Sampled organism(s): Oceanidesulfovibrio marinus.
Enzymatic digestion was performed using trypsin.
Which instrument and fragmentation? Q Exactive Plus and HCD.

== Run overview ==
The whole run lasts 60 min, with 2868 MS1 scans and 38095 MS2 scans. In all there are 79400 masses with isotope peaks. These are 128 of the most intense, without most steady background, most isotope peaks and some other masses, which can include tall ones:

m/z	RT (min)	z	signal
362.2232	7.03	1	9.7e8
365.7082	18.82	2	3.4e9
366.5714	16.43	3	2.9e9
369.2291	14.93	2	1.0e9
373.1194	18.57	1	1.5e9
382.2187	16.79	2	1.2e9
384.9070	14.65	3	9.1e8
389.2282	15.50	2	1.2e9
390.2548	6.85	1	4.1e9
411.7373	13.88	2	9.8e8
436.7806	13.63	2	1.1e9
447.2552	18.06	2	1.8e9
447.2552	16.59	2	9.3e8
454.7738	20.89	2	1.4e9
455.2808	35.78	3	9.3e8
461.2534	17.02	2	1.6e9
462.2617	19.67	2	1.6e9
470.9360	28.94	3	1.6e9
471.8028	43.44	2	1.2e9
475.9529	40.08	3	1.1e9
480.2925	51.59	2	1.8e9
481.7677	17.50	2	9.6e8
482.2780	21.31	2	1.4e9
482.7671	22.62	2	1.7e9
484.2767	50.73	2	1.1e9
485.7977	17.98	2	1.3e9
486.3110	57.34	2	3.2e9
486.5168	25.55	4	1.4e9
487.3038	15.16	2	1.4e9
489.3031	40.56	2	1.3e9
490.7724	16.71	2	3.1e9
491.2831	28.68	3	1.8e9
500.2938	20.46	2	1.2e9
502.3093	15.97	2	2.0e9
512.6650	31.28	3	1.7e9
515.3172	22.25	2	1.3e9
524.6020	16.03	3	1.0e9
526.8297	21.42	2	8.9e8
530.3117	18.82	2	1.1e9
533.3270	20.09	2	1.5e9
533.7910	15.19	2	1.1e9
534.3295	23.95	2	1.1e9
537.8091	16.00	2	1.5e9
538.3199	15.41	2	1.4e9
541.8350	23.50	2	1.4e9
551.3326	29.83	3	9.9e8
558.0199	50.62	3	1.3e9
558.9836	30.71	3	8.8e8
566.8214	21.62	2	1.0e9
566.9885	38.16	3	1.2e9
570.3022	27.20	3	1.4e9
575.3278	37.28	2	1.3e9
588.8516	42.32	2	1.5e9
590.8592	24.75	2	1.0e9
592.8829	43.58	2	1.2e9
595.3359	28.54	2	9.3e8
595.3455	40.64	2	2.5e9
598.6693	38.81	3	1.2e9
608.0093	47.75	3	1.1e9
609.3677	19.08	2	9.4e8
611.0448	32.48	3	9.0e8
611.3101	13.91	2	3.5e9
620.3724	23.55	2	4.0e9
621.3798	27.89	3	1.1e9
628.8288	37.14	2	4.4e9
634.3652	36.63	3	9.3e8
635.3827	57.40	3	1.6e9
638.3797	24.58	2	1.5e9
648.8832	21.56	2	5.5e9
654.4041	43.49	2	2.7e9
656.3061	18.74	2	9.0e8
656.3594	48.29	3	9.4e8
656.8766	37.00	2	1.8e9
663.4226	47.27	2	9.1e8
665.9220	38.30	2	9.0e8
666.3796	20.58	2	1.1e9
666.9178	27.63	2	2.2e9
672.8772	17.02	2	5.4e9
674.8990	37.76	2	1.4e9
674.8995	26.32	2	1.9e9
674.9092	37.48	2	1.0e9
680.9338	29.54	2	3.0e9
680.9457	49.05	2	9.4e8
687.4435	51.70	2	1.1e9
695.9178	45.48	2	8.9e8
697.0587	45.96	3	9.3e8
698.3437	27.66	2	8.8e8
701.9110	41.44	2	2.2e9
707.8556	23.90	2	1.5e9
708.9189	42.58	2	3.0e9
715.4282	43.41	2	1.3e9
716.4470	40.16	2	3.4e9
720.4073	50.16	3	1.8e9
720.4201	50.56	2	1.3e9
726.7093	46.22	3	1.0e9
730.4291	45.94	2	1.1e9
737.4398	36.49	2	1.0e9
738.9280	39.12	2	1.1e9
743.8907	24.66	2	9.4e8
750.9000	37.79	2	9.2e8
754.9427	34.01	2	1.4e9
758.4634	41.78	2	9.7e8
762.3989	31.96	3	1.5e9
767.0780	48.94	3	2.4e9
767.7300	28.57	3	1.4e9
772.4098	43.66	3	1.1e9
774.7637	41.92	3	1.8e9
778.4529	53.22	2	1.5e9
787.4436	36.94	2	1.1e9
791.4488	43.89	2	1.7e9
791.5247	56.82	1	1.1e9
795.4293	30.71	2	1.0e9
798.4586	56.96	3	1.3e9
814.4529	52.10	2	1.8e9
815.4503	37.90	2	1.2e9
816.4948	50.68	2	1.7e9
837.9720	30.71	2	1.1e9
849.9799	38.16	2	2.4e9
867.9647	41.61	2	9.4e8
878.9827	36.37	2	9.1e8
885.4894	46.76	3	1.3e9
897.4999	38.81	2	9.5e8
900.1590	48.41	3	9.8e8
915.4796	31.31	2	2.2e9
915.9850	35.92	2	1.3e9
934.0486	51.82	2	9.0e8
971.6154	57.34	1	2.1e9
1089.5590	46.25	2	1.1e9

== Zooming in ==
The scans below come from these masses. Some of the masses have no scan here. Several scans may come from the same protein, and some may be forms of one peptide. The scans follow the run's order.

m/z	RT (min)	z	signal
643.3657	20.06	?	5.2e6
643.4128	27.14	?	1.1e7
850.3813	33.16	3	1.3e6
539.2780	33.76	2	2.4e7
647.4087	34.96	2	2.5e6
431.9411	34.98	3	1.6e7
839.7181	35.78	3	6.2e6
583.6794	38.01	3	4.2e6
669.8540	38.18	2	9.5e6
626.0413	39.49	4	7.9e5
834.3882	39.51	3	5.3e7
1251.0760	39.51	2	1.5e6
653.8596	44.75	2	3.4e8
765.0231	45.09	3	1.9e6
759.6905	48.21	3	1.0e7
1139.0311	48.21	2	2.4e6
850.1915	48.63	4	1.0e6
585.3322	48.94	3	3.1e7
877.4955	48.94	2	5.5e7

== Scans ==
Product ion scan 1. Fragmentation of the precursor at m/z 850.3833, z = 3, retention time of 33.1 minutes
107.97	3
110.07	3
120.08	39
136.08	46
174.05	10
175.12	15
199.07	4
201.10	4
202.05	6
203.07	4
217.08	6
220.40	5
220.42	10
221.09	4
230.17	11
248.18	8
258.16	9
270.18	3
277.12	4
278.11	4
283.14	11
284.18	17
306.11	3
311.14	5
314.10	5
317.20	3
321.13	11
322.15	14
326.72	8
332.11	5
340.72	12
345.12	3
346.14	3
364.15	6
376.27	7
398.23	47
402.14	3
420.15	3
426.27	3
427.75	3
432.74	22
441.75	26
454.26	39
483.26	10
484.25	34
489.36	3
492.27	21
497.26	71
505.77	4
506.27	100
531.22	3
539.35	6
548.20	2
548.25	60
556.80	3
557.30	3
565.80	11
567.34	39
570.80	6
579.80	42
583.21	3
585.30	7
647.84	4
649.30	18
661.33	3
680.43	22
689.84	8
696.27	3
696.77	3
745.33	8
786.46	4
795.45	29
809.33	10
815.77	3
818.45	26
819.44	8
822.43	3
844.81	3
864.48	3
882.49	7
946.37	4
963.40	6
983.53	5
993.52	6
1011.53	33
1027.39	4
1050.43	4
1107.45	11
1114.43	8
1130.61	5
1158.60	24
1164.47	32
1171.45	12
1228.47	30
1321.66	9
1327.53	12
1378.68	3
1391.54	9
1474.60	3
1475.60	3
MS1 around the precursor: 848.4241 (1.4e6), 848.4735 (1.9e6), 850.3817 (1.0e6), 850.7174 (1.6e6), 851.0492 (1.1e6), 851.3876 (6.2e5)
Proposed sequence: [TMT6plex]-SHIIDSEFYGGSW[Dioxidation]C[Carbamidomethyl]TPEM[Oxidation]R
Confidence: very likely
Protein: Adenylosuccinate lyase (DQK91_02565, A0A6P1ZM09)
Identified fragments: 110.07 = imm H, 120.08 = imm F, 136.08 = imm Y, 175.12 = y1, 199.07 = internal-SE-H2O, 203.07 = internal-DS, 217.08 = internal-SE, 221.09 = internal-YG, 230.17 = cleaved tag, 258.16 = y2-CH4SO, 277.12 = internal-EF, 278.11 = internal-YGG, 283.14 = internal-FY-CO, 284.18 = b3++, 306.11 = internal-SW[Dioxidation], 311.14 = internal-FY, 314.10 = internal-DSE-H2O, 317.20 = b1, 322.15 = y2, 332.11 = internal-DSE, 340.72 = b4++, 346.14 = internal-SEF-H2O, 364.15 = internal-SEF, 398.23 = b5++, 420.15 = internal-GGSW[Dioxidation], 426.27 = a2, 432.74 = b6-H2O++, 441.75 = b6++, 454.26 = b2, 484.25 = y4-CH4SO, 497.26 = b7-H2O++, 506.27 = b7++, 531.22 = y4-NH3, 539.35 = a3, 548.25 = y4, 567.34 = b3, 570.80 = b8-H2O++, 579.80 = b8++, 585.30 = y5-CH4SO, 649.30 = y5, 661.33 = b9++, 680.43 = b4, 689.84 = b10++, 696.27 = y11++, 696.77 = y11++ 13C, 745.33 = y6-CH4SO, 795.45 = b5, 809.33 = y6, 864.48 = b6-H2O, 882.49 = b6, 963.40 = y7-CH4SO, 983.53 = a7, 993.52 = b7-H2O, 1011.53 = b7, 1027.39 = y7, 1050.43 = y8-CH4SO, 1107.45 = y9-CH4SO, 1114.43 = y8, 1130.61 = a8, 1158.60 = b8, 1164.47 = y10-CH4SO, 1171.45 = y9, 1228.47 = y10, 1321.66 = b9, 1327.53 = y11-CH4SO, 1378.68 = b10, 1391.54 = y11, 1474.60 = y12-CH4SO, 1475.60 = y12-CH4SO 13C

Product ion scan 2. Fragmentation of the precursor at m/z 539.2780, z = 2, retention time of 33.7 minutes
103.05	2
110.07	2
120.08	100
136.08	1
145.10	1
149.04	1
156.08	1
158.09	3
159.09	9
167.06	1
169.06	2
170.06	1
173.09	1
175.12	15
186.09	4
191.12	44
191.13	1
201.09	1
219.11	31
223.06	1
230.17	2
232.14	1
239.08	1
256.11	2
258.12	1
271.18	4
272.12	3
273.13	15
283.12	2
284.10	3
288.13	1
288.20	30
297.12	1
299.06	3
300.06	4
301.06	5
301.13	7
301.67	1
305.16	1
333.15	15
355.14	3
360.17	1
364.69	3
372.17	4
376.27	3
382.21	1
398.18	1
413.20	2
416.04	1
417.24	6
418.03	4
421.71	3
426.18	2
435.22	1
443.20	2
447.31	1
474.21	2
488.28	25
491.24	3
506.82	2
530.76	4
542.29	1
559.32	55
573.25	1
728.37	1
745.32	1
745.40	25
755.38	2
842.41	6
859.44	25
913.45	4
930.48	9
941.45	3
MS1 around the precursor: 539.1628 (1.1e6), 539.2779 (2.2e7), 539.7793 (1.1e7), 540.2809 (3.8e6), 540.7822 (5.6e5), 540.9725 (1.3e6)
Proposed sequence: FANWAAELR
Confidence: near certain
Protein: Adenylosuccinate lyase (DQK91_02565, A0A6P1ZM09)
Identified fragments: 120.08 = imm F, 158.09 = y1-NH3, 159.09 = imm W, 173.09 = internal-AE-CO, 175.12 = y1, 186.09 = internal-AN, 191.12 = a2, 201.09 = internal-AE, 219.11 = b2, 258.12 = internal-WA, 271.18 = y2-NH3, 272.12 = internal-AAE, 273.13 = internal-NW-CO, 288.20 = y2, 301.13 = internal-NW, 305.16 = a3, 333.15 = b3, 364.69 = y6-NH3++, 372.17 = internal-ANW, 417.24 = y3, 421.71 = y7-NH3++, 443.20 = internal-ANWA, 488.28 = y4, 530.76 = p-NH3++, 542.29 = y5-NH3, 559.32 = y5, 573.25 = b5-NH3, 728.37 = y6-NH3, 745.40 = y6, 842.41 = y7-NH3, 859.44 = y7, 913.45 = y8-NH3, 930.48 = y8

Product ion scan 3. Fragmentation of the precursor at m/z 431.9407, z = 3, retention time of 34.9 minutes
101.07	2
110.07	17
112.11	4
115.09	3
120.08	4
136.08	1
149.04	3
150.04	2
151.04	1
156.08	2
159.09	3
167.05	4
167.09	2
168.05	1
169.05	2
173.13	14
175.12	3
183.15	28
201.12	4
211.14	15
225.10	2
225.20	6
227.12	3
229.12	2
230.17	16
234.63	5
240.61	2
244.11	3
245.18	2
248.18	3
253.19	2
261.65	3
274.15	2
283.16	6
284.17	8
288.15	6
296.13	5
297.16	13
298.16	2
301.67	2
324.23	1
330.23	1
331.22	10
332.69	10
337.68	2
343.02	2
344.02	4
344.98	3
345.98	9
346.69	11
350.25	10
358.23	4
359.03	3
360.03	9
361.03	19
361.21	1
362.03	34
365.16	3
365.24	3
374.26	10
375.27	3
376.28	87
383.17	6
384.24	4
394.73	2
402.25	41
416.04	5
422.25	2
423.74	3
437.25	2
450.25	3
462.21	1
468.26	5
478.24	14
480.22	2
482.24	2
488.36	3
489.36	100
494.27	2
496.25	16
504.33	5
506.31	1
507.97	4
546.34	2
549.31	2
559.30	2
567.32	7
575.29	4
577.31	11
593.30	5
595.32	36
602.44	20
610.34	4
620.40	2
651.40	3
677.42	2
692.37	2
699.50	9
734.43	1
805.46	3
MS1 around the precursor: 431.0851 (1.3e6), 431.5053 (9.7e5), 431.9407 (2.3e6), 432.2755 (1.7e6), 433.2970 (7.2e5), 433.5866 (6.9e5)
Proposed sequence: TGHSLVPLLK[TMT6plex]
Confidence: near certain
Protein: Adenylosuccinate lyase (DQK91_02565, A0A6P1ZM09)
Identified fragments: 110.07 = imm H, 173.13 = internal-SL-CO, 183.15 = internal-PL-CO, 201.12 = internal-SL, 211.14 = internal-PL, 225.10 = internal-HS, 230.17 = cleaved tag, 245.18 = y2++, 296.13 = b3, 298.16 = b6++, 324.23 = internal-PLL, 337.68 = b7-H2O++, 346.69 = b7++, 350.25 = y4++, 365.16 = b4-H2O, 376.28 = y1, 383.17 = b4, 437.25 = internal-HSLV, 468.26 = a5, 478.24 = b5-H2O, 489.36 = y2, 496.25 = b5, 567.32 = a6, 577.31 = b6-H2O, 595.32 = b6, 602.44 = y3, 692.37 = b7, 699.50 = y4, 805.46 = b8

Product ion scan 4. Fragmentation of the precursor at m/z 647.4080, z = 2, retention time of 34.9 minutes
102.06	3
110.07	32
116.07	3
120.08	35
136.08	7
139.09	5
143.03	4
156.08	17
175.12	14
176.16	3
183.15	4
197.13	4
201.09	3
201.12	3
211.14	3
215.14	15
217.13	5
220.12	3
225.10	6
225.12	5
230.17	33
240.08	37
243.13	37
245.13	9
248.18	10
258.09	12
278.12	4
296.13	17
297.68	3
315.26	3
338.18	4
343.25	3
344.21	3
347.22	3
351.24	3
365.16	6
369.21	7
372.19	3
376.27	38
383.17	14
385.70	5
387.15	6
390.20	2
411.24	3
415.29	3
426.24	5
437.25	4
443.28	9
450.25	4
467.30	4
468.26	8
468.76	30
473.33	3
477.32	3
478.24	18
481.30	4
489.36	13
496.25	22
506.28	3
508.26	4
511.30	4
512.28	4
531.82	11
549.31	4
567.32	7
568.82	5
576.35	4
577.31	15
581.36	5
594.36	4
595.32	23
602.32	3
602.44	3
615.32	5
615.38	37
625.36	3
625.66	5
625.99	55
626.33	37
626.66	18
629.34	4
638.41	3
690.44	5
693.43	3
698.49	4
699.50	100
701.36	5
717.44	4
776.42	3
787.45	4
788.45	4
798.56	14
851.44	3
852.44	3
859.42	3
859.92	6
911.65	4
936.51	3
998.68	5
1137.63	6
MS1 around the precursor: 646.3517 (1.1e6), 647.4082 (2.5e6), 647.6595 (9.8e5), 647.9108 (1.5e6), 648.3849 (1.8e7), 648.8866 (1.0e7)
The same neutral mass as scan 3, in a different charge state and at about the same time. Shared peaks include that scan's b3, b4, b5, b6, y1, y2, y3 and y4.
Proposed sequence: TGHSLVPLLK[TMT6plex]
Confidence: near certain
Protein: Adenylosuccinate lyase (DQK91_02565, A0A6P1ZM09)
Identified fragments: 110.07 = imm H, 230.17 = cleaved tag, 278.12 = b3-H2O, 296.13 = b3, 338.18 = internal-HSL, 365.16 = b4-H2O, 376.27 = y1, 383.17 = b4, 437.25 = internal-HSLV, 468.26 = a5, 478.24 = b5-H2O, 489.36 = y2, 496.25 = b5, 567.32 = a6, 577.31 = b6-H2O, 595.32 = b6, 602.44 = y3, 638.41 = p-H2O++, 699.50 = y4, 787.45 = b8-H2O, 798.56 = y5, 911.65 = y6, 998.68 = y7

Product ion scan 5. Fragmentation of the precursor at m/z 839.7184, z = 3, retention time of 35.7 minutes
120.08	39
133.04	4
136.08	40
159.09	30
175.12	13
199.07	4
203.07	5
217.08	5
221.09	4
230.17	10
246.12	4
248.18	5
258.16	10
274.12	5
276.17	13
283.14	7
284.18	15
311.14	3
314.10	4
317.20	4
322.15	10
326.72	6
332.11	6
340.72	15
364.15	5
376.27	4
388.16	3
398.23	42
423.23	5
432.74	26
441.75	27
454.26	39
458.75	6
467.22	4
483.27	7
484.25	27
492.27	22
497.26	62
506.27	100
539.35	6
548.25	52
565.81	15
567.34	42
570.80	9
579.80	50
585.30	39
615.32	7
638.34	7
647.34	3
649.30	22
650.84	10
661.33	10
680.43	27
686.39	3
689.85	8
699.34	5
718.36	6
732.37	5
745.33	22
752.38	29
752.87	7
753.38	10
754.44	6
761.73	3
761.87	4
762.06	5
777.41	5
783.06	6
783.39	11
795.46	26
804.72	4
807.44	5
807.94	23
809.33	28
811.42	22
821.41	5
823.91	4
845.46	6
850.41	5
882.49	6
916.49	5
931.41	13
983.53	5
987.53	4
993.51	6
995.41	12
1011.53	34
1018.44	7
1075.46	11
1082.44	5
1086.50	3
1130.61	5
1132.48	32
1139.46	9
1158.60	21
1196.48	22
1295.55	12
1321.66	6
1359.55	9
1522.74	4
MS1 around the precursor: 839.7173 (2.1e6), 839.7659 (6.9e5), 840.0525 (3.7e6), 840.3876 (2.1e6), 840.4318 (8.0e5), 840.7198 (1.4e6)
Against scan 1, the neutral mass is about 31.99 Da lighter. Recurring here: scan 1's b9, b9++, b10++, y1, y2, y4, y5 and y6. Moved by the same mass: scan 1's y7 to 995.41, y8 to 1082.44, y9 to 1139.46, y10 to 1196.48, y11 to 1359.55.
Proposed sequence: [TMT6plex]-SHIIDSEFYGGSWC[Carbamidomethyl]TPEM[Oxidation]R
Confidence: near certain
Protein: Adenylosuccinate lyase (DQK91_02565, A0A6P1ZM09)
Identified fragments: 120.08 = imm F, 133.04 = imm C(cam), 136.08 = imm Y, 159.09 = imm W, 175.12 = y1, 199.07 = internal-SE-H2O, 203.07 = internal-DS, 217.08 = internal-SE, 221.09 = internal-YG, 230.17 = cleaved tag, 246.12 = internal-SW-CO, 258.16 = y2-CH4SO, 274.12 = internal-SW, 283.14 = internal-FY-CO, 284.18 = b3++, 311.14 = internal-FY, 314.10 = internal-DSE-H2O, 317.20 = b1, 322.15 = y2, 332.11 = internal-DSE, 340.72 = b4++, 364.15 = internal-SEF, 388.16 = internal-GGSW, 398.23 = b5++, 432.74 = b6-H2O++, 441.75 = b6++, 454.26 = b2, 484.25 = y4-CH4SO, 497.26 = b7-H2O++, 506.27 = b7++, 539.35 = a3, 548.25 = y4, 567.34 = b3, 570.80 = b8-H2O++, 579.80 = b8++, 585.30 = y5-CH4SO, 649.30 = y5, 661.33 = b9++, 680.43 = b4, 689.85 = b10++, 718.36 = b11++, 745.33 = y6-CH4SO, 752.87 = b12-H2O++, 761.87 = b12++, 795.46 = b5, 809.33 = y6, 882.49 = b6, 931.41 = y7-CH4SO, 983.53 = a7, 993.51 = b7-H2O, 995.41 = y7, 1011.53 = b7, 1018.44 = y8-CH4SO, 1075.46 = y9-CH4SO, 1082.44 = y8, 1130.61 = a8, 1132.48 = y10-CH4SO, 1139.46 = y9, 1158.60 = b8, 1196.48 = y10, 1295.55 = y11-CH4SO, 1321.66 = b9, 1359.55 = y11, 1522.74 = b12

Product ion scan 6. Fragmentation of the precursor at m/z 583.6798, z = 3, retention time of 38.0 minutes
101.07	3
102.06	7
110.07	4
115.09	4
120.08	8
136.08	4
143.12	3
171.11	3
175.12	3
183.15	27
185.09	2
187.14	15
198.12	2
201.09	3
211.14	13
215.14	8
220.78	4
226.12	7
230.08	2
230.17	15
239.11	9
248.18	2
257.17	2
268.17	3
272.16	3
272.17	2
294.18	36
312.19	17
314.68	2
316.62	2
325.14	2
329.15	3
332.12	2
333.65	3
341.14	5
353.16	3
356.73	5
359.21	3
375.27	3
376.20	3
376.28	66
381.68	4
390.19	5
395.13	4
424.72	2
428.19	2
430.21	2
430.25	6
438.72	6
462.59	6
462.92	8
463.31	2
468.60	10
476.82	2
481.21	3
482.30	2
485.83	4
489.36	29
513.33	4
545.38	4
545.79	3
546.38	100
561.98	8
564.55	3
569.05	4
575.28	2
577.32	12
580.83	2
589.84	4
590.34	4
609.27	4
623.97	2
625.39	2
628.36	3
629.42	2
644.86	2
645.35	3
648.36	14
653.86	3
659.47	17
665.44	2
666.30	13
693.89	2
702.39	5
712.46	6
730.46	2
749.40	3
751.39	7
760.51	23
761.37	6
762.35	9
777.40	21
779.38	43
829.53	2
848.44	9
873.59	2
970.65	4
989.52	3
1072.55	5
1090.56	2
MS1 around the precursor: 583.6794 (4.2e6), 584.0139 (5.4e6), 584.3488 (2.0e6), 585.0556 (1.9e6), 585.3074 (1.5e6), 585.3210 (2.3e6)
Proposed sequence: THNQQGLPITLGLK[TMT6plex]
Confidence: near certain
Protein: Adenylosuccinate lyase (DQK91_02565, A0A6P1ZM09)
Identified fragments: 101.07 = imm Q, 110.07 = imm H, 143.12 = internal-GL-CO, 171.11 = internal-GL, 183.15 = internal-LP-CO, 187.14 = internal-IT-CO, 211.14 = internal-LP, 215.14 = internal-IT, 230.17 = cleaved tag, 239.11 = b2, 268.17 = internal-GLP, 272.16 = internal-TLG, 294.18 = internal-PIT-H2O, 312.19 = internal-PIT, 325.14 = b6-NH3++, 333.65 = b6++, 353.16 = b3, 376.28 = y1, 381.68 = b7-NH3++, 390.19 = b7++, 428.19 = internal-NQQG, 430.21 = b8-NH3++, 438.72 = b8++, 476.82 = y7-H2O++, 481.21 = b4, 482.30 = internal-PITLG, 485.83 = y7++, 489.36 = y2, 545.79 = b10++, 546.38 = y3, 609.27 = b5, 659.47 = y4, 666.30 = b6, 751.39 = a7, 760.51 = y5, 761.37 = b7-H2O, 762.35 = b7-NH3, 779.38 = b7, 873.59 = y6, 970.65 = y7, 989.52 = b9, 1072.55 = b10-H2O, 1090.56 = b10

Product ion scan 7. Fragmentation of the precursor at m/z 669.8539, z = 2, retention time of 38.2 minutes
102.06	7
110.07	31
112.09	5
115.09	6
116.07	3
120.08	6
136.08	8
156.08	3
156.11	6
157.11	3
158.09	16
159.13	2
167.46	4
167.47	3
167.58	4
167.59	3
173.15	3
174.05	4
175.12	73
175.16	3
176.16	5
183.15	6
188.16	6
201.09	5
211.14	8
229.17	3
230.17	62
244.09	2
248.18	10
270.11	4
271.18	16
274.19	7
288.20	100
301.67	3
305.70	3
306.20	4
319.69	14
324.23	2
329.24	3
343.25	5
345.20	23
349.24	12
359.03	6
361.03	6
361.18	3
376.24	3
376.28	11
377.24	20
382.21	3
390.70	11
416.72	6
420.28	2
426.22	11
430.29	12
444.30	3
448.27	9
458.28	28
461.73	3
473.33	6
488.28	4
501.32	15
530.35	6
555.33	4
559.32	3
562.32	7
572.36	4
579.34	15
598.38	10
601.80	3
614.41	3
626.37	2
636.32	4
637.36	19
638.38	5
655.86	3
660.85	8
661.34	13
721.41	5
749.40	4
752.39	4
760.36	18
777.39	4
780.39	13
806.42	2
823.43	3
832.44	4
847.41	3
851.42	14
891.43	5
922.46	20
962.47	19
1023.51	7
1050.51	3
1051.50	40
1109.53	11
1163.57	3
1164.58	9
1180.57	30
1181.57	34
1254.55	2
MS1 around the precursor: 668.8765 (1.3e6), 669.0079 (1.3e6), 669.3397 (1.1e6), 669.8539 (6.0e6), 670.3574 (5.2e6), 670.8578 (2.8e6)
Compared with scan 2, the neutral mass is about 261.15 Da heavier. Recurring here: scan 2's y1, y2, y4 and y5.
Proposed sequence: [TMT6plex]-FANW[Dioxidation]AAELR
Confidence: very likely
Protein: Adenylosuccinate lyase (DQK91_02565, A0A6P1ZM09)
Identified fragments: 102.06 = imm E, 112.09 = imm R-NH3, 120.08 = imm F, 157.11 = y1-H2O, 158.09 = y1-NH3, 175.12 = y1, 201.09 = internal-AE, 230.17 = cleaved tag, 271.18 = y2-NH3, 288.20 = y2, 349.24 = a1, 377.24 = b1, 420.28 = a2, 448.27 = b2, 488.28 = y4, 559.32 = y5, 562.32 = b3, 660.85 = p-H2O++, 661.34 = p-NH3++, 752.39 = a4, 760.36 = y6-NH3, 777.39 = y6, 780.39 = b4, 823.43 = a5, 851.42 = b5, 891.43 = y7, 922.46 = b6, 962.47 = y8, 1023.51 = a7, 1051.50 = b7, 1164.58 = b8

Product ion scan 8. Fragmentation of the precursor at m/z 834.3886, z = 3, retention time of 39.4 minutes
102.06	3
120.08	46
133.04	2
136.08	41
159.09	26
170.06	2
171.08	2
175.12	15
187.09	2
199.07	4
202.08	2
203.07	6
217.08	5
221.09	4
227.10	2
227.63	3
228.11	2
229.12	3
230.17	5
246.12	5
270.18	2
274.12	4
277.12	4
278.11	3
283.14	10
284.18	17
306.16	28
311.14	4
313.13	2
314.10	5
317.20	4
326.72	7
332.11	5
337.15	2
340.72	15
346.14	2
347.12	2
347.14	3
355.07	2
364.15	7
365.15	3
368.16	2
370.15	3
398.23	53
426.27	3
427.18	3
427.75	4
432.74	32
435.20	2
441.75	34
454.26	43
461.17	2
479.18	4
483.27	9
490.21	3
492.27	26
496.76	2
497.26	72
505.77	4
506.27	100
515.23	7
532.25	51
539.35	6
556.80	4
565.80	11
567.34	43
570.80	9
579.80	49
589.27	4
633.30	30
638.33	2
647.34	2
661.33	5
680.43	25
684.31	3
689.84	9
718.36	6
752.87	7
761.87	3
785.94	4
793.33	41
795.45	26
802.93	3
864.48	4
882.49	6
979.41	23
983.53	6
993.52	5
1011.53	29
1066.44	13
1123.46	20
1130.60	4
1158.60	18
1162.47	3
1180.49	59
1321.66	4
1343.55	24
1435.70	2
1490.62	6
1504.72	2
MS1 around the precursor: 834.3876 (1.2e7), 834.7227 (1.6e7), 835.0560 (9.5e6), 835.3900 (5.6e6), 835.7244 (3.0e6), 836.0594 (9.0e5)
Compared with scan 5, this peptide measures about 15.99 Da lighter. The peaks in common include scan 5's b8, b8++, b9, b9++, b10++, b11++, b12++ and y1. Shifted by that mass: scan 5's y2 to 306.16, y4 to 532.25, y5 to 633.30, y6 to 793.33, y7 to 979.41.
Proposed sequence: [TMT6plex]-SHIIDSEFYGGSWC[Carbamidomethyl]TPEMR
Confidence: near certain
Protein: Adenylosuccinate lyase (DQK91_02565, A0A6P1ZM09)
Identified fragments: 102.06 = imm E, 120.08 = imm F, 133.04 = imm C(cam), 136.08 = imm Y, 159.09 = imm W, 175.12 = y1, 199.07 = internal-SE-H2O, 202.08 = internal-GGS, 203.07 = internal-DS, 217.08 = internal-SE, 221.09 = internal-YG, 227.10 = internal-PE, 227.63 = b2++, 229.12 = internal-ID, 230.17 = cleaved tag, 246.12 = internal-SW-CO, 274.12 = internal-SW, 277.12 = internal-EF, 278.11 = internal-YGG, 283.14 = internal-FY-CO, 284.18 = b3++, 306.16 = y2, 311.14 = internal-FY, 314.10 = internal-DSE-H2O, 317.20 = b1, 332.11 = internal-DSE, 340.72 = b4++, 346.14 = internal-SEF-H2O, 347.12 = internal-WC[Carbamidomethyl], 364.15 = internal-SEF, 365.15 = internal-YGGS, 368.16 = internal-FYG, 398.23 = b5++, 426.27 = a2, 432.74 = b6-H2O++, 435.20 = y3, 441.75 = b6++, 454.26 = b2, 479.18 = internal-DSEF, 490.21 = y7++, 497.26 = b7-H2O++, 506.27 = b7++, 515.23 = y4-NH3, 532.25 = y4, 539.35 = a3, 567.34 = b3, 570.80 = b8-H2O++, 579.80 = b8++, 633.30 = y5, 661.33 = b9++, 680.43 = b4, 689.84 = b10++, 718.36 = b11++, 752.87 = b12-H2O++, 761.87 = b12++, 793.33 = y6, 795.45 = b5, 864.48 = b6-H2O, 882.49 = b6, 979.41 = y7, 983.53 = a7, 993.52 = b7-H2O, 1011.53 = b7, 1066.44 = y8, 1123.46 = y9, 1130.60 = a8, 1158.60 = b8, 1162.47 = y10-H2O, 1180.49 = y10, 1321.66 = b9, 1343.55 = y11, 1435.70 = b11, 1490.62 = y12, 1504.72 = b12-H2O

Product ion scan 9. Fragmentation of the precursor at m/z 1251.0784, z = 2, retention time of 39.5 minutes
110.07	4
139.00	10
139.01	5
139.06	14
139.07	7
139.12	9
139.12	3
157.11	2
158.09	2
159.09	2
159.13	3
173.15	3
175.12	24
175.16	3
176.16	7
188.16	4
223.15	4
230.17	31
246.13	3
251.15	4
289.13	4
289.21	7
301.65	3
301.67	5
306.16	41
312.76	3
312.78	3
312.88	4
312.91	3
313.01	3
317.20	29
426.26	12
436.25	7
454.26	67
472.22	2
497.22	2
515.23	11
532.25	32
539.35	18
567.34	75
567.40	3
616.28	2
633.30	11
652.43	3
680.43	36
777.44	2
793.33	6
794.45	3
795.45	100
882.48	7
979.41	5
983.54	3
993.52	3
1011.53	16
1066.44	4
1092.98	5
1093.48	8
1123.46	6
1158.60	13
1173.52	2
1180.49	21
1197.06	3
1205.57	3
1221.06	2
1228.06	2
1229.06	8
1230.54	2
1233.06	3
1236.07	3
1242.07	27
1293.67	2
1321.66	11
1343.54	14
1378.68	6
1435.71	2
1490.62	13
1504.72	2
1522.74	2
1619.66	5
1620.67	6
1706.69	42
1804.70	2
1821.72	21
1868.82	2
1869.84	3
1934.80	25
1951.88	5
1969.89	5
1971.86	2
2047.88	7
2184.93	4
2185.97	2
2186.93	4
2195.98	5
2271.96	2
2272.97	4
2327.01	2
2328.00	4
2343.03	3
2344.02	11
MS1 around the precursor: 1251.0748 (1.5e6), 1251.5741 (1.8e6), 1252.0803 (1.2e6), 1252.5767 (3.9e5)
The same neutral mass as scan 8, in a different charge state and at about the same time. The peaks in common include that scan's y5, y6, y7, y8, y9, y10, y11 and y12.
Proposed sequence: [TMT6plex]-SHIIDSEFYGGSWC[Carbamidomethyl]TPEMR
Confidence: near certain
Protein: Adenylosuccinate lyase (DQK91_02565, A0A6P1ZM09)
Identified fragments: 110.07 = imm H, 157.11 = y1-H2O, 158.09 = y1-NH3, 159.09 = imm W, 175.12 = y1, 223.15 = internal-HI-CO, 230.17 = cleaved tag, 251.15 = internal-HI, 289.13 = y2-NH3, 289.21 = a1, 306.16 = y2, 317.20 = b1, 426.26 = a2, 436.25 = b2-H2O, 454.26 = b2, 515.23 = y4-NH3, 532.25 = y4, 539.35 = a3, 567.34 = b3, 616.28 = y5-NH3, 633.30 = y5, 652.43 = a4, 680.43 = b4, 777.44 = b5-H2O, 793.33 = y6, 795.45 = b5, 882.48 = b6, 979.41 = y7, 983.54 = a7, 993.52 = b7-H2O, 1011.53 = b7, 1066.44 = y8, 1092.98 = y18++, 1093.48 = y18++ 13C, 1123.46 = y9, 1158.60 = b8, 1180.49 = y10, 1242.07 = p-H2O++, 1293.67 = a9, 1321.66 = b9, 1343.54 = y11, 1378.68 = b10, 1435.71 = b11, 1490.62 = y12, 1504.72 = b12-H2O, 1522.74 = b12, 1619.66 = y13, 1620.67 = y13 13C, 1706.69 = y14, 1804.70 = y15-NH3, 1821.72 = y15, 1934.80 = y16, 1951.88 = b15-H2O, 1969.89 = b15, 2047.88 = y17, 2184.93 = y18, 2195.98 = b17, 2327.01 = b18, 2328.00 = b18 13C

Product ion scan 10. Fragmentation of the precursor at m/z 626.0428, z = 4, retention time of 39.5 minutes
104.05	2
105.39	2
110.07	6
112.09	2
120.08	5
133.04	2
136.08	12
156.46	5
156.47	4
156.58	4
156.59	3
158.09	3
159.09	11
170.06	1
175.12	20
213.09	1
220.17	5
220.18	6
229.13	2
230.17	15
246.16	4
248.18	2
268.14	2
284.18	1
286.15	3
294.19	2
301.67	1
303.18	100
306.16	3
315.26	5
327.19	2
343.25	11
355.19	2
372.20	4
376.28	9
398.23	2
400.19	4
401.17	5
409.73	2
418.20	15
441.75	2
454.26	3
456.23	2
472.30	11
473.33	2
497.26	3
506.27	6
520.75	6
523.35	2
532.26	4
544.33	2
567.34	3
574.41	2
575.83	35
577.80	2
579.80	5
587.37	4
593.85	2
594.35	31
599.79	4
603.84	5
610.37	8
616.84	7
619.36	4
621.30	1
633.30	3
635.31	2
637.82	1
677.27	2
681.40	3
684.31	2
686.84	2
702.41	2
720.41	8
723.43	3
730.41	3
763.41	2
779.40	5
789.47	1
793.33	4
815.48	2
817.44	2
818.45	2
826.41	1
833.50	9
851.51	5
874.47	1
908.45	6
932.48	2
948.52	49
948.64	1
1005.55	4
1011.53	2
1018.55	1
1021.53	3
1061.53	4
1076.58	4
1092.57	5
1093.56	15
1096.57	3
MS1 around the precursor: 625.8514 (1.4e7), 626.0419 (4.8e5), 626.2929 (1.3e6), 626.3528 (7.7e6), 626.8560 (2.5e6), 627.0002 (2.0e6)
Same neutral mass as scan 9, in a different charge state and at about the same time. Recurring here: that scan's b2, b3, b7, y1, y2, y4, y5 and y6.
Proposed sequence: [TMT6plex]-SHIIDSEFYGGSWC[Carbamidomethyl]TPEMR
Confidence: near certain
Protein: Adenylosuccinate lyase (DQK91_02565, A0A6P1ZM09)
Identified fragments: 104.05 = imm M, 110.07 = imm H, 112.09 = imm R-NH3, 120.08 = imm F, 133.04 = imm C(cam), 136.08 = imm Y, 158.09 = y1-NH3, 159.09 = imm W, 175.12 = y1, 230.17 = cleaved tag, 284.18 = b3++, 306.16 = y2, 398.23 = b5++, 441.75 = b6++, 454.26 = b2, 497.26 = b7-H2O++, 506.27 = b7++, 532.26 = y4, 567.34 = b3, 579.80 = b8++, 633.30 = y5, 793.33 = y6, 1011.53 = b7

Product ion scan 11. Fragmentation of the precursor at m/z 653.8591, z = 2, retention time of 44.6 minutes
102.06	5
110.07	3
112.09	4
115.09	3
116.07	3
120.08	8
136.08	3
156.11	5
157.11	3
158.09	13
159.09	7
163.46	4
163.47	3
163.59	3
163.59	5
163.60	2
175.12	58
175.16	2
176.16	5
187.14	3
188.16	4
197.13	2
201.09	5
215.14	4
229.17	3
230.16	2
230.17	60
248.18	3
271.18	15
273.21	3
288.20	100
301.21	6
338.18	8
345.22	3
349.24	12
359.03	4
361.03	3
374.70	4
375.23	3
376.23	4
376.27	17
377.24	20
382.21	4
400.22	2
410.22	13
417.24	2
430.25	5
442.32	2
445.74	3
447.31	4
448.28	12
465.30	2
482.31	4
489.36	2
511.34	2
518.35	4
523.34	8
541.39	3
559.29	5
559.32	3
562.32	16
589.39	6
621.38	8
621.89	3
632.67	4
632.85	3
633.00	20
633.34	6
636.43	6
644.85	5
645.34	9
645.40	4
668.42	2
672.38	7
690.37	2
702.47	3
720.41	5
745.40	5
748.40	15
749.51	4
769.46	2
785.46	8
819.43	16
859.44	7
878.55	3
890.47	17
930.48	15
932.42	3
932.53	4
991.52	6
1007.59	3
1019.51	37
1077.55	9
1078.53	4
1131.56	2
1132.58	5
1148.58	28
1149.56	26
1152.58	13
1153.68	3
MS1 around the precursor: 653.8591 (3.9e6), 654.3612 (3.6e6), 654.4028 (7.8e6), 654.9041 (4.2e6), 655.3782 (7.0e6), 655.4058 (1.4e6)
Relative to scan 2, this peptide measures about 229.16 Da heavier. Shared peaks include scan 2's y1, y2, y3, y5, y6, y7 and y8. Shifted by that mass: scan 2's b2 to 448.28, b3 to 562.32.
Proposed sequence: [TMT6plex]-FANWAAELR
Confidence: near certain
Protein: Adenylosuccinate lyase (DQK91_02565, A0A6P1ZM09)
Identified fragments: 102.06 = imm E, 112.09 = imm R-NH3, 120.08 = imm F, 157.11 = y1-H2O, 158.09 = y1-NH3, 159.09 = imm W, 175.12 = y1, 201.09 = internal-AE, 230.17 = cleaved tag, 271.18 = y2-NH3, 288.20 = y2, 349.24 = a1, 377.24 = b1, 400.22 = y3-NH3, 417.24 = y3, 448.28 = b2, 559.32 = y5, 562.32 = b3, 644.85 = p-H2O++, 645.34 = p-NH3++, 720.41 = a4, 745.40 = y6, 748.40 = b4, 819.43 = b5, 859.44 = y7, 890.47 = b6, 930.48 = y8, 991.52 = a7, 1019.51 = b7
Another precursor seems to contribute: [TMT6plex]-AEELLFK[TMT6plex] [z=2] - 376.27 = y1, 430.25 = b2, 523.34 = y2, 559.29 = b3, 636.43 = y3, 672.38 = b4, 749.51 = y4, 785.46 = b5, 878.55 = y5, 932.53 = b6, 1007.59 = y6

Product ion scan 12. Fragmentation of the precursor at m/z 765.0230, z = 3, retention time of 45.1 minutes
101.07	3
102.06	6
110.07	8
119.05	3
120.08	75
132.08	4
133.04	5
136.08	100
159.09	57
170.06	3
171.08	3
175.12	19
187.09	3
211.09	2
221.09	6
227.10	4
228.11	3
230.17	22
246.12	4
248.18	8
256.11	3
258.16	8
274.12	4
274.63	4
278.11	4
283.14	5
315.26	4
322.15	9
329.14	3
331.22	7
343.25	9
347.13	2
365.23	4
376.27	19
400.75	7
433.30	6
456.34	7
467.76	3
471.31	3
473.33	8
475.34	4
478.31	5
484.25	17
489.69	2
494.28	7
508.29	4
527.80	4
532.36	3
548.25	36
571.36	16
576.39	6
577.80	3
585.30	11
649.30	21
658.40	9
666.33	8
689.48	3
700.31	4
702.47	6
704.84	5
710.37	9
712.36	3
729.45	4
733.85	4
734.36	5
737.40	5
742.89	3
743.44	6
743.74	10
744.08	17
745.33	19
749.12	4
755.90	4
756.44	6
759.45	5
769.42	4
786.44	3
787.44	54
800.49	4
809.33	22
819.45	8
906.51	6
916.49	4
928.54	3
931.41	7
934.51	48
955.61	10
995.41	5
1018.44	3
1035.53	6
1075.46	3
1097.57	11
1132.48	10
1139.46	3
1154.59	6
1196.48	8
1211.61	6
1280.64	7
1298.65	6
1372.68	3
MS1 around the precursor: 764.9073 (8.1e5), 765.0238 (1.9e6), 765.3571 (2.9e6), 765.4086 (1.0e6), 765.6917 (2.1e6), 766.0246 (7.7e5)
Relative to scan 5, the neutral mass is about 224.09 Da lighter. The peaks in common include that scan's y1, y2, y4, y5, y6, y7, y9 and y10. Shifted by that mass: scan 5's b3 to 343.25 (b1 here), b4 to 456.34 (b2 here), b5 to 571.36 (b3 here), b6 to 658.40 (b4 here), b7 to 787.44 (b5 here).
Proposed sequence: [TMT6plex]-IIDSEFYGGSWC[Carbamidomethyl]TPEM[Oxidation]R
Confidence: near certain
Protein: Adenylosuccinate lyase (DQK91_02565, A0A6P1ZM09)
Identified fragments: 102.06 = imm E, 120.08 = imm F, 133.04 = imm C(cam), 136.08 = imm Y, 159.09 = imm W, 175.12 = y1, 221.09 = internal-YG, 227.10 = internal-PE, 230.17 = cleaved tag, 246.12 = internal-SW-CO, 256.11 = internal-SW-H2O, 258.16 = y2-CH4SO, 274.12 = internal-SW, 274.63 = y4++, 278.11 = internal-YGG, 315.26 = a1, 322.15 = y2, 343.25 = b1, 456.34 = b2, 484.25 = y4-CH4SO, 489.69 = y7-NH3++, 548.25 = y4, 571.36 = b3, 585.30 = y5-CH4SO, 649.30 = y5, 658.40 = b4, 745.33 = y6-CH4SO, 759.45 = a5, 769.42 = b5-H2O, 787.44 = b5, 809.33 = y6, 906.51 = a6, 916.49 = b6-H2O, 931.41 = y7-CH4SO, 934.51 = b6, 995.41 = y7, 1018.44 = y8-CH4SO, 1075.46 = y9-CH4SO, 1097.57 = b7, 1132.48 = y10-CH4SO, 1139.46 = y9, 1154.59 = b8, 1196.48 = y10, 1211.61 = b9, 1280.64 = b10-H2O, 1298.65 = b10

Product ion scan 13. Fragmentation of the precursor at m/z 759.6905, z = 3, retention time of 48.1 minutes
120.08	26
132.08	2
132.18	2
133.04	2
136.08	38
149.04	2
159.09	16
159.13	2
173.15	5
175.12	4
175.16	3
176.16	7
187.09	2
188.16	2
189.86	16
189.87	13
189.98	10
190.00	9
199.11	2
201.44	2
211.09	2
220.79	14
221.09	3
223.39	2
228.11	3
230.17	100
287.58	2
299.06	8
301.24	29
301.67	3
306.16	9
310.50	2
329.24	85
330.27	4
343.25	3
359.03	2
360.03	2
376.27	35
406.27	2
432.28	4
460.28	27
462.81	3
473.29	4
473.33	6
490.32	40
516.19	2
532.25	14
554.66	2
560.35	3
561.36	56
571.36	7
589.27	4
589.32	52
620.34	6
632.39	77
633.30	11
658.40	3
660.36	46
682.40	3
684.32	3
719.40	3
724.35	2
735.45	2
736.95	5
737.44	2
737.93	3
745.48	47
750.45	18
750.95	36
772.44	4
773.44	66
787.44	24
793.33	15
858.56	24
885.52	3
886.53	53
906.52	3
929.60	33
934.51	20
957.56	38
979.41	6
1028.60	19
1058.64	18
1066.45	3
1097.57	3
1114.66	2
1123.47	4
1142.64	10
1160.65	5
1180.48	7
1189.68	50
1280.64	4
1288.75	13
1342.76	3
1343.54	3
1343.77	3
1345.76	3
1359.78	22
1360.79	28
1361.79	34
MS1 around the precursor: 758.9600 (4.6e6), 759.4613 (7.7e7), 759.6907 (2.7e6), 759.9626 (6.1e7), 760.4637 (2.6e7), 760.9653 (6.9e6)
Compared with scan 12, this peptide measures about 16.00 Da lighter. Shared peaks include scan 12's b1, b3, b4, b5, b6, b7 and y1. Shifted by that mass: scan 12's y2 to 306.16, y4 to 532.25, y5 to 633.30, y6 to 793.33, y7 to 979.41.
Proposed sequence: [TMT6plex]-IIDSEFYGGSWC[Carbamidomethyl]TPEMR
Confidence: very likely
Protein: Adenylosuccinate lyase (DQK91_02565, A0A6P1ZM09)
Identified fragments: 120.08 = imm F, 133.04 = imm C(cam), 136.08 = imm Y, 159.09 = imm W, 175.12 = y1, 230.17 = cleaved tag, 306.16 = y2, 343.25 = b1, 532.25 = y4, 571.36 = b3, 633.30 = y5, 658.40 = b4, 787.44 = b5, 793.33 = y6, 906.52 = a6, 934.51 = b6, 979.41 = y7, 1066.45 = y8, 1097.57 = b7, 1123.47 = y9, 1180.48 = y10, 1280.64 = b10-H2O, 1343.54 = y11

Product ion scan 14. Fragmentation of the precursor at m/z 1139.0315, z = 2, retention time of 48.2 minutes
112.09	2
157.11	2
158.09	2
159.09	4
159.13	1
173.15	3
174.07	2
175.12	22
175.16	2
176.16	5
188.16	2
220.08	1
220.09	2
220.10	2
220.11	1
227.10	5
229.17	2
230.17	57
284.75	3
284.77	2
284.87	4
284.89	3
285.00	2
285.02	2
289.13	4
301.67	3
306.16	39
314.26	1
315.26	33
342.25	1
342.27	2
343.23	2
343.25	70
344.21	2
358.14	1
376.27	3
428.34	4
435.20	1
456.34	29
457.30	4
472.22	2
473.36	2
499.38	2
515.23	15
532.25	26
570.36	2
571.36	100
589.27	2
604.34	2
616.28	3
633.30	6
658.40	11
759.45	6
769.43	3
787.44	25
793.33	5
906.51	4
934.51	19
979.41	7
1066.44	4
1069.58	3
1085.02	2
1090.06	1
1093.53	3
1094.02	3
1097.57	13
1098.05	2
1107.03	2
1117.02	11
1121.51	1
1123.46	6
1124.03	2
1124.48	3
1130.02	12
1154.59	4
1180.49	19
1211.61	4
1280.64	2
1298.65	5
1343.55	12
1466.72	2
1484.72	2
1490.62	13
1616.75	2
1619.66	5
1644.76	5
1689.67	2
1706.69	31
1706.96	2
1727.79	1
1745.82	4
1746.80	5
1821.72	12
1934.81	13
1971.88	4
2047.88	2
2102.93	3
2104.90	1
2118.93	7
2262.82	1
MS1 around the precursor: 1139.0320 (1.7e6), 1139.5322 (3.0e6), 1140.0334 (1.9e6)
Same neutral mass as scan 13, in a different charge state and at about the same time. The peaks in common include that scan's y4, y5, y6, y7, y8, y9, y10 and y11.
Proposed sequence: [TMT6plex]-IIDSEFYGGSWC[Carbamidomethyl]TPEMR
Confidence: near certain
Protein: Adenylosuccinate lyase (DQK91_02565, A0A6P1ZM09)
Identified fragments: 112.09 = imm R-NH3, 157.11 = y1-H2O, 158.09 = y1-NH3, 159.09 = imm W, 175.12 = y1, 227.10 = internal-PE, 230.17 = cleaved tag, 289.13 = y2-NH3, 306.16 = y2, 315.26 = a1, 343.25 = b1, 358.14 = internal-PEM, 428.34 = a2, 435.20 = y3, 456.34 = b2, 515.23 = y4-NH3, 532.25 = y4, 571.36 = b3, 616.28 = y5-NH3, 633.30 = y5, 658.40 = b4, 759.45 = a5, 769.43 = b5-H2O, 787.44 = b5, 793.33 = y6, 906.51 = a6, 934.51 = b6, 979.41 = y7, 1066.44 = y8, 1069.58 = a7, 1097.57 = b7, 1123.46 = y9, 1130.02 = p-H2O++, 1154.59 = b8, 1180.49 = y10, 1211.61 = b9, 1280.64 = b10-H2O, 1298.65 = b10, 1343.55 = y11, 1466.72 = b11-H2O, 1484.72 = b11, 1490.62 = y12, 1616.75 = a12, 1619.66 = y13, 1644.76 = b12, 1689.67 = y14-NH3, 1706.69 = y14, 1727.79 = b13-H2O, 1745.82 = b13, 1821.72 = y15, 1934.81 = y16, 1971.88 = b15, 2102.93 = b16

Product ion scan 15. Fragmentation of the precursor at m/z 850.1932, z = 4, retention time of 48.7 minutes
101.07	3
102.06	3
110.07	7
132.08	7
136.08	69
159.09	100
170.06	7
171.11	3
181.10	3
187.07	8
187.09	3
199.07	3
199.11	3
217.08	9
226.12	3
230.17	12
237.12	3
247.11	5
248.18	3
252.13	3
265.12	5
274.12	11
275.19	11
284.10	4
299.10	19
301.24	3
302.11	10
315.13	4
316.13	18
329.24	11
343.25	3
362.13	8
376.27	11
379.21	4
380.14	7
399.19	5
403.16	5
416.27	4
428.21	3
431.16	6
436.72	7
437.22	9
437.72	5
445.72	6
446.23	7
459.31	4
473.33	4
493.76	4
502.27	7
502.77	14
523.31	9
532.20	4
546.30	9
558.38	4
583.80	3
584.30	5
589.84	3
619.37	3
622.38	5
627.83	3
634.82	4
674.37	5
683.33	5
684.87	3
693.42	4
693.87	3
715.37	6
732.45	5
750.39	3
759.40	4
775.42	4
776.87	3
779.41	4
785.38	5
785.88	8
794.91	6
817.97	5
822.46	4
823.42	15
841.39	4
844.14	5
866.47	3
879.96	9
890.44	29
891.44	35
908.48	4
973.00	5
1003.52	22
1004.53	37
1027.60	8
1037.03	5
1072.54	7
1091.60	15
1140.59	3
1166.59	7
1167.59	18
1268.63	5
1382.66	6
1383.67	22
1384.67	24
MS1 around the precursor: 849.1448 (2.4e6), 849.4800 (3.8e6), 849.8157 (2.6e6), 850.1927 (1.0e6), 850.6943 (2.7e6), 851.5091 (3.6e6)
Proposed sequence: [TMT6plex]-VFVGMLHGGTGTMAGLGEQAYPTAEAVM[Oxidation]K[TMT6plex]
Confidence: near certain
Protein: Adenylosuccinate lyase (DQK91_02565, A0A6P1ZM09)
Identified fragments: 101.07 = imm Q, 102.06 = imm E, 110.07 = imm H, 136.08 = imm Y, 230.17 = cleaved tag, 301.24 = a1, 315.13 = internal-GEQ, 329.24 = b1, 376.27 = y1, 399.19 = internal-PTAE, 428.21 = internal-LGEQ, 459.31 = y2-CH4SO, 523.31 = y2, 546.30 = y8++, 558.38 = y3-CH4SO, 622.38 = y3, 627.83 = y9++, 684.87 = b12-H2O++, 693.42 = y4, 693.87 = b12++, 750.39 = b13-H2O++, 759.40 = b13++, 794.91 = b14++, 822.46 = y5, 823.42 = b15++, 879.96 = b16++, 908.48 = b17++, 973.00 = b18++, 1027.60 = y8-CH4SO, 1037.03 = b19++, 1072.54 = b20++, 1091.60 = y8, 1383.67 = y25++

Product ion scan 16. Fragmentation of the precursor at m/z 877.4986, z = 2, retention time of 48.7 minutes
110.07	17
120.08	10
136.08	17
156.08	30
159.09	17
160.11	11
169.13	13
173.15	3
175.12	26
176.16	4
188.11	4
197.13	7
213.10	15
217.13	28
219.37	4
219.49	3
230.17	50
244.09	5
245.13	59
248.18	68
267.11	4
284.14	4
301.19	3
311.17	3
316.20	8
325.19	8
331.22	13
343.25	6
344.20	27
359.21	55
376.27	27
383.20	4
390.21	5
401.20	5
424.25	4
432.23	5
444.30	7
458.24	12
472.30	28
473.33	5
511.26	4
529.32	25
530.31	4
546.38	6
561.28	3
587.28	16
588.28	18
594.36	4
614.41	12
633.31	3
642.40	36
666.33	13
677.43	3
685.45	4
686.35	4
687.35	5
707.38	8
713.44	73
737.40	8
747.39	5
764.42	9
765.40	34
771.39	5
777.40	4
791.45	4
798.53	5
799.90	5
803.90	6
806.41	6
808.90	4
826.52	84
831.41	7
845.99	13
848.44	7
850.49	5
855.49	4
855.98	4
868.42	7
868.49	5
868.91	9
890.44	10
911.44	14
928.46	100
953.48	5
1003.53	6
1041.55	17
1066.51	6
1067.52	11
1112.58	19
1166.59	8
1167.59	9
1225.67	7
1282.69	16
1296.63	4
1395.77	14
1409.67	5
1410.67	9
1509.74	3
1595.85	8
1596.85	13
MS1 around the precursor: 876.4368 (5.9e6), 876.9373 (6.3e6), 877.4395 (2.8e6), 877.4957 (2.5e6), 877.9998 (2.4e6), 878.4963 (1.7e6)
Proposed sequence: [TMT6plex]-ELGLALPPTGWGSAR
Confidence: near certain
Protein: Adenylosuccinate lyase (DQK91_02565, A0A6P1ZM09)
Identified fragments: 159.09 = imm W, 175.12 = y1, 230.17 = cleaved tag, 331.22 = a1, 359.21 = b1, 390.21 = y4, 444.30 = a2, 472.30 = b2, 529.32 = b3, 614.41 = a4, 633.31 = y6, 642.40 = b4, 685.45 = a5, 713.44 = b5, 798.53 = a6, 826.52 = b6, 831.41 = y8, 868.49 = p-H2O++, 911.44 = y9-NH3, 928.46 = y9, 1041.55 = y10, 1112.58 = y11, 1225.67 = y12, 1282.69 = y13, 1395.77 = y14

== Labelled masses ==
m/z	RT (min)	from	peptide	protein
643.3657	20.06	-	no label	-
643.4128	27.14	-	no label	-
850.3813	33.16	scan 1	[TMT6plex]-SHIIDSEFYGGSW[Dioxidation]C[Carbamidomethyl]TPEM[Oxidation]R	Adenylosuccinate lyase (A0A6P1ZM09)
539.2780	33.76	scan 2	FANWAAELR	Adenylosuccinate lyase (A0A6P1ZM09)
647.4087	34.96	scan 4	TGHSLVPLLK[TMT6plex]	Adenylosuccinate lyase (A0A6P1ZM09)
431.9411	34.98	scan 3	TGHSLVPLLK[TMT6plex]	Adenylosuccinate lyase (A0A6P1ZM09)
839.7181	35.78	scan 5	[TMT6plex]-SHIIDSEFYGGSWC[Carbamidomethyl]TPEM[Oxidation]R	Adenylosuccinate lyase (A0A6P1ZM09)
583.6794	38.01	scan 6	THNQQGLPITLGLK[TMT6plex]	Adenylosuccinate lyase (A0A6P1ZM09)
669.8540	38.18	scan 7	[TMT6plex]-FANW[Dioxidation]AAELR	Adenylosuccinate lyase (A0A6P1ZM09)
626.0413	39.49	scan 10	[TMT6plex]-SHIIDSEFYGGSWC[Carbamidomethyl]TPEMR	Adenylosuccinate lyase (A0A6P1ZM09)
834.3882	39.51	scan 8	[TMT6plex]-SHIIDSEFYGGSWC[Carbamidomethyl]TPEMR	Adenylosuccinate lyase (A0A6P1ZM09)
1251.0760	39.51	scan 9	[TMT6plex]-SHIIDSEFYGGSWC[Carbamidomethyl]TPEMR	Adenylosuccinate lyase (A0A6P1ZM09)
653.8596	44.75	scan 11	[TMT6plex]-FANWAAELR	Adenylosuccinate lyase (A0A6P1ZM09)
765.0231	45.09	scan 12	[TMT6plex]-IIDSEFYGGSWC[Carbamidomethyl]TPEM[Oxidation]R	Adenylosuccinate lyase (A0A6P1ZM09)
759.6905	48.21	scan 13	[TMT6plex]-IIDSEFYGGSWC[Carbamidomethyl]TPEMR	Adenylosuccinate lyase (A0A6P1ZM09)
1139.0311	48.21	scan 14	[TMT6plex]-IIDSEFYGGSWC[Carbamidomethyl]TPEMR	Adenylosuccinate lyase (A0A6P1ZM09)
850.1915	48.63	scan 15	[TMT6plex]-VFVGMLHGGTGTMAGLGEQAYPTAEAVM[Oxidation]K[TMT6plex]	Adenylosuccinate lyase (A0A6P1ZM09)
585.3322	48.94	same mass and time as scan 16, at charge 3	[TMT6plex]-ELGLALPPTGWGSAR	Adenylosuccinate lyase (A0A6P1ZM09)
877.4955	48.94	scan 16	[TMT6plex]-ELGLALPPTGWGSAR	Adenylosuccinate lyase (A0A6P1ZM09)

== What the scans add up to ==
- Scans 1, 2, 3, 4, 5, 6, 7, 8, 9, 10, 11, 12, 13, 14, 15 and 16: 7 peptides of Adenylosuccinate lyase (DQK91_02565, A0A6P1ZM09). These scans cover residues 2-20, 78-87, 153-175 and 188-231 of its 460 residues.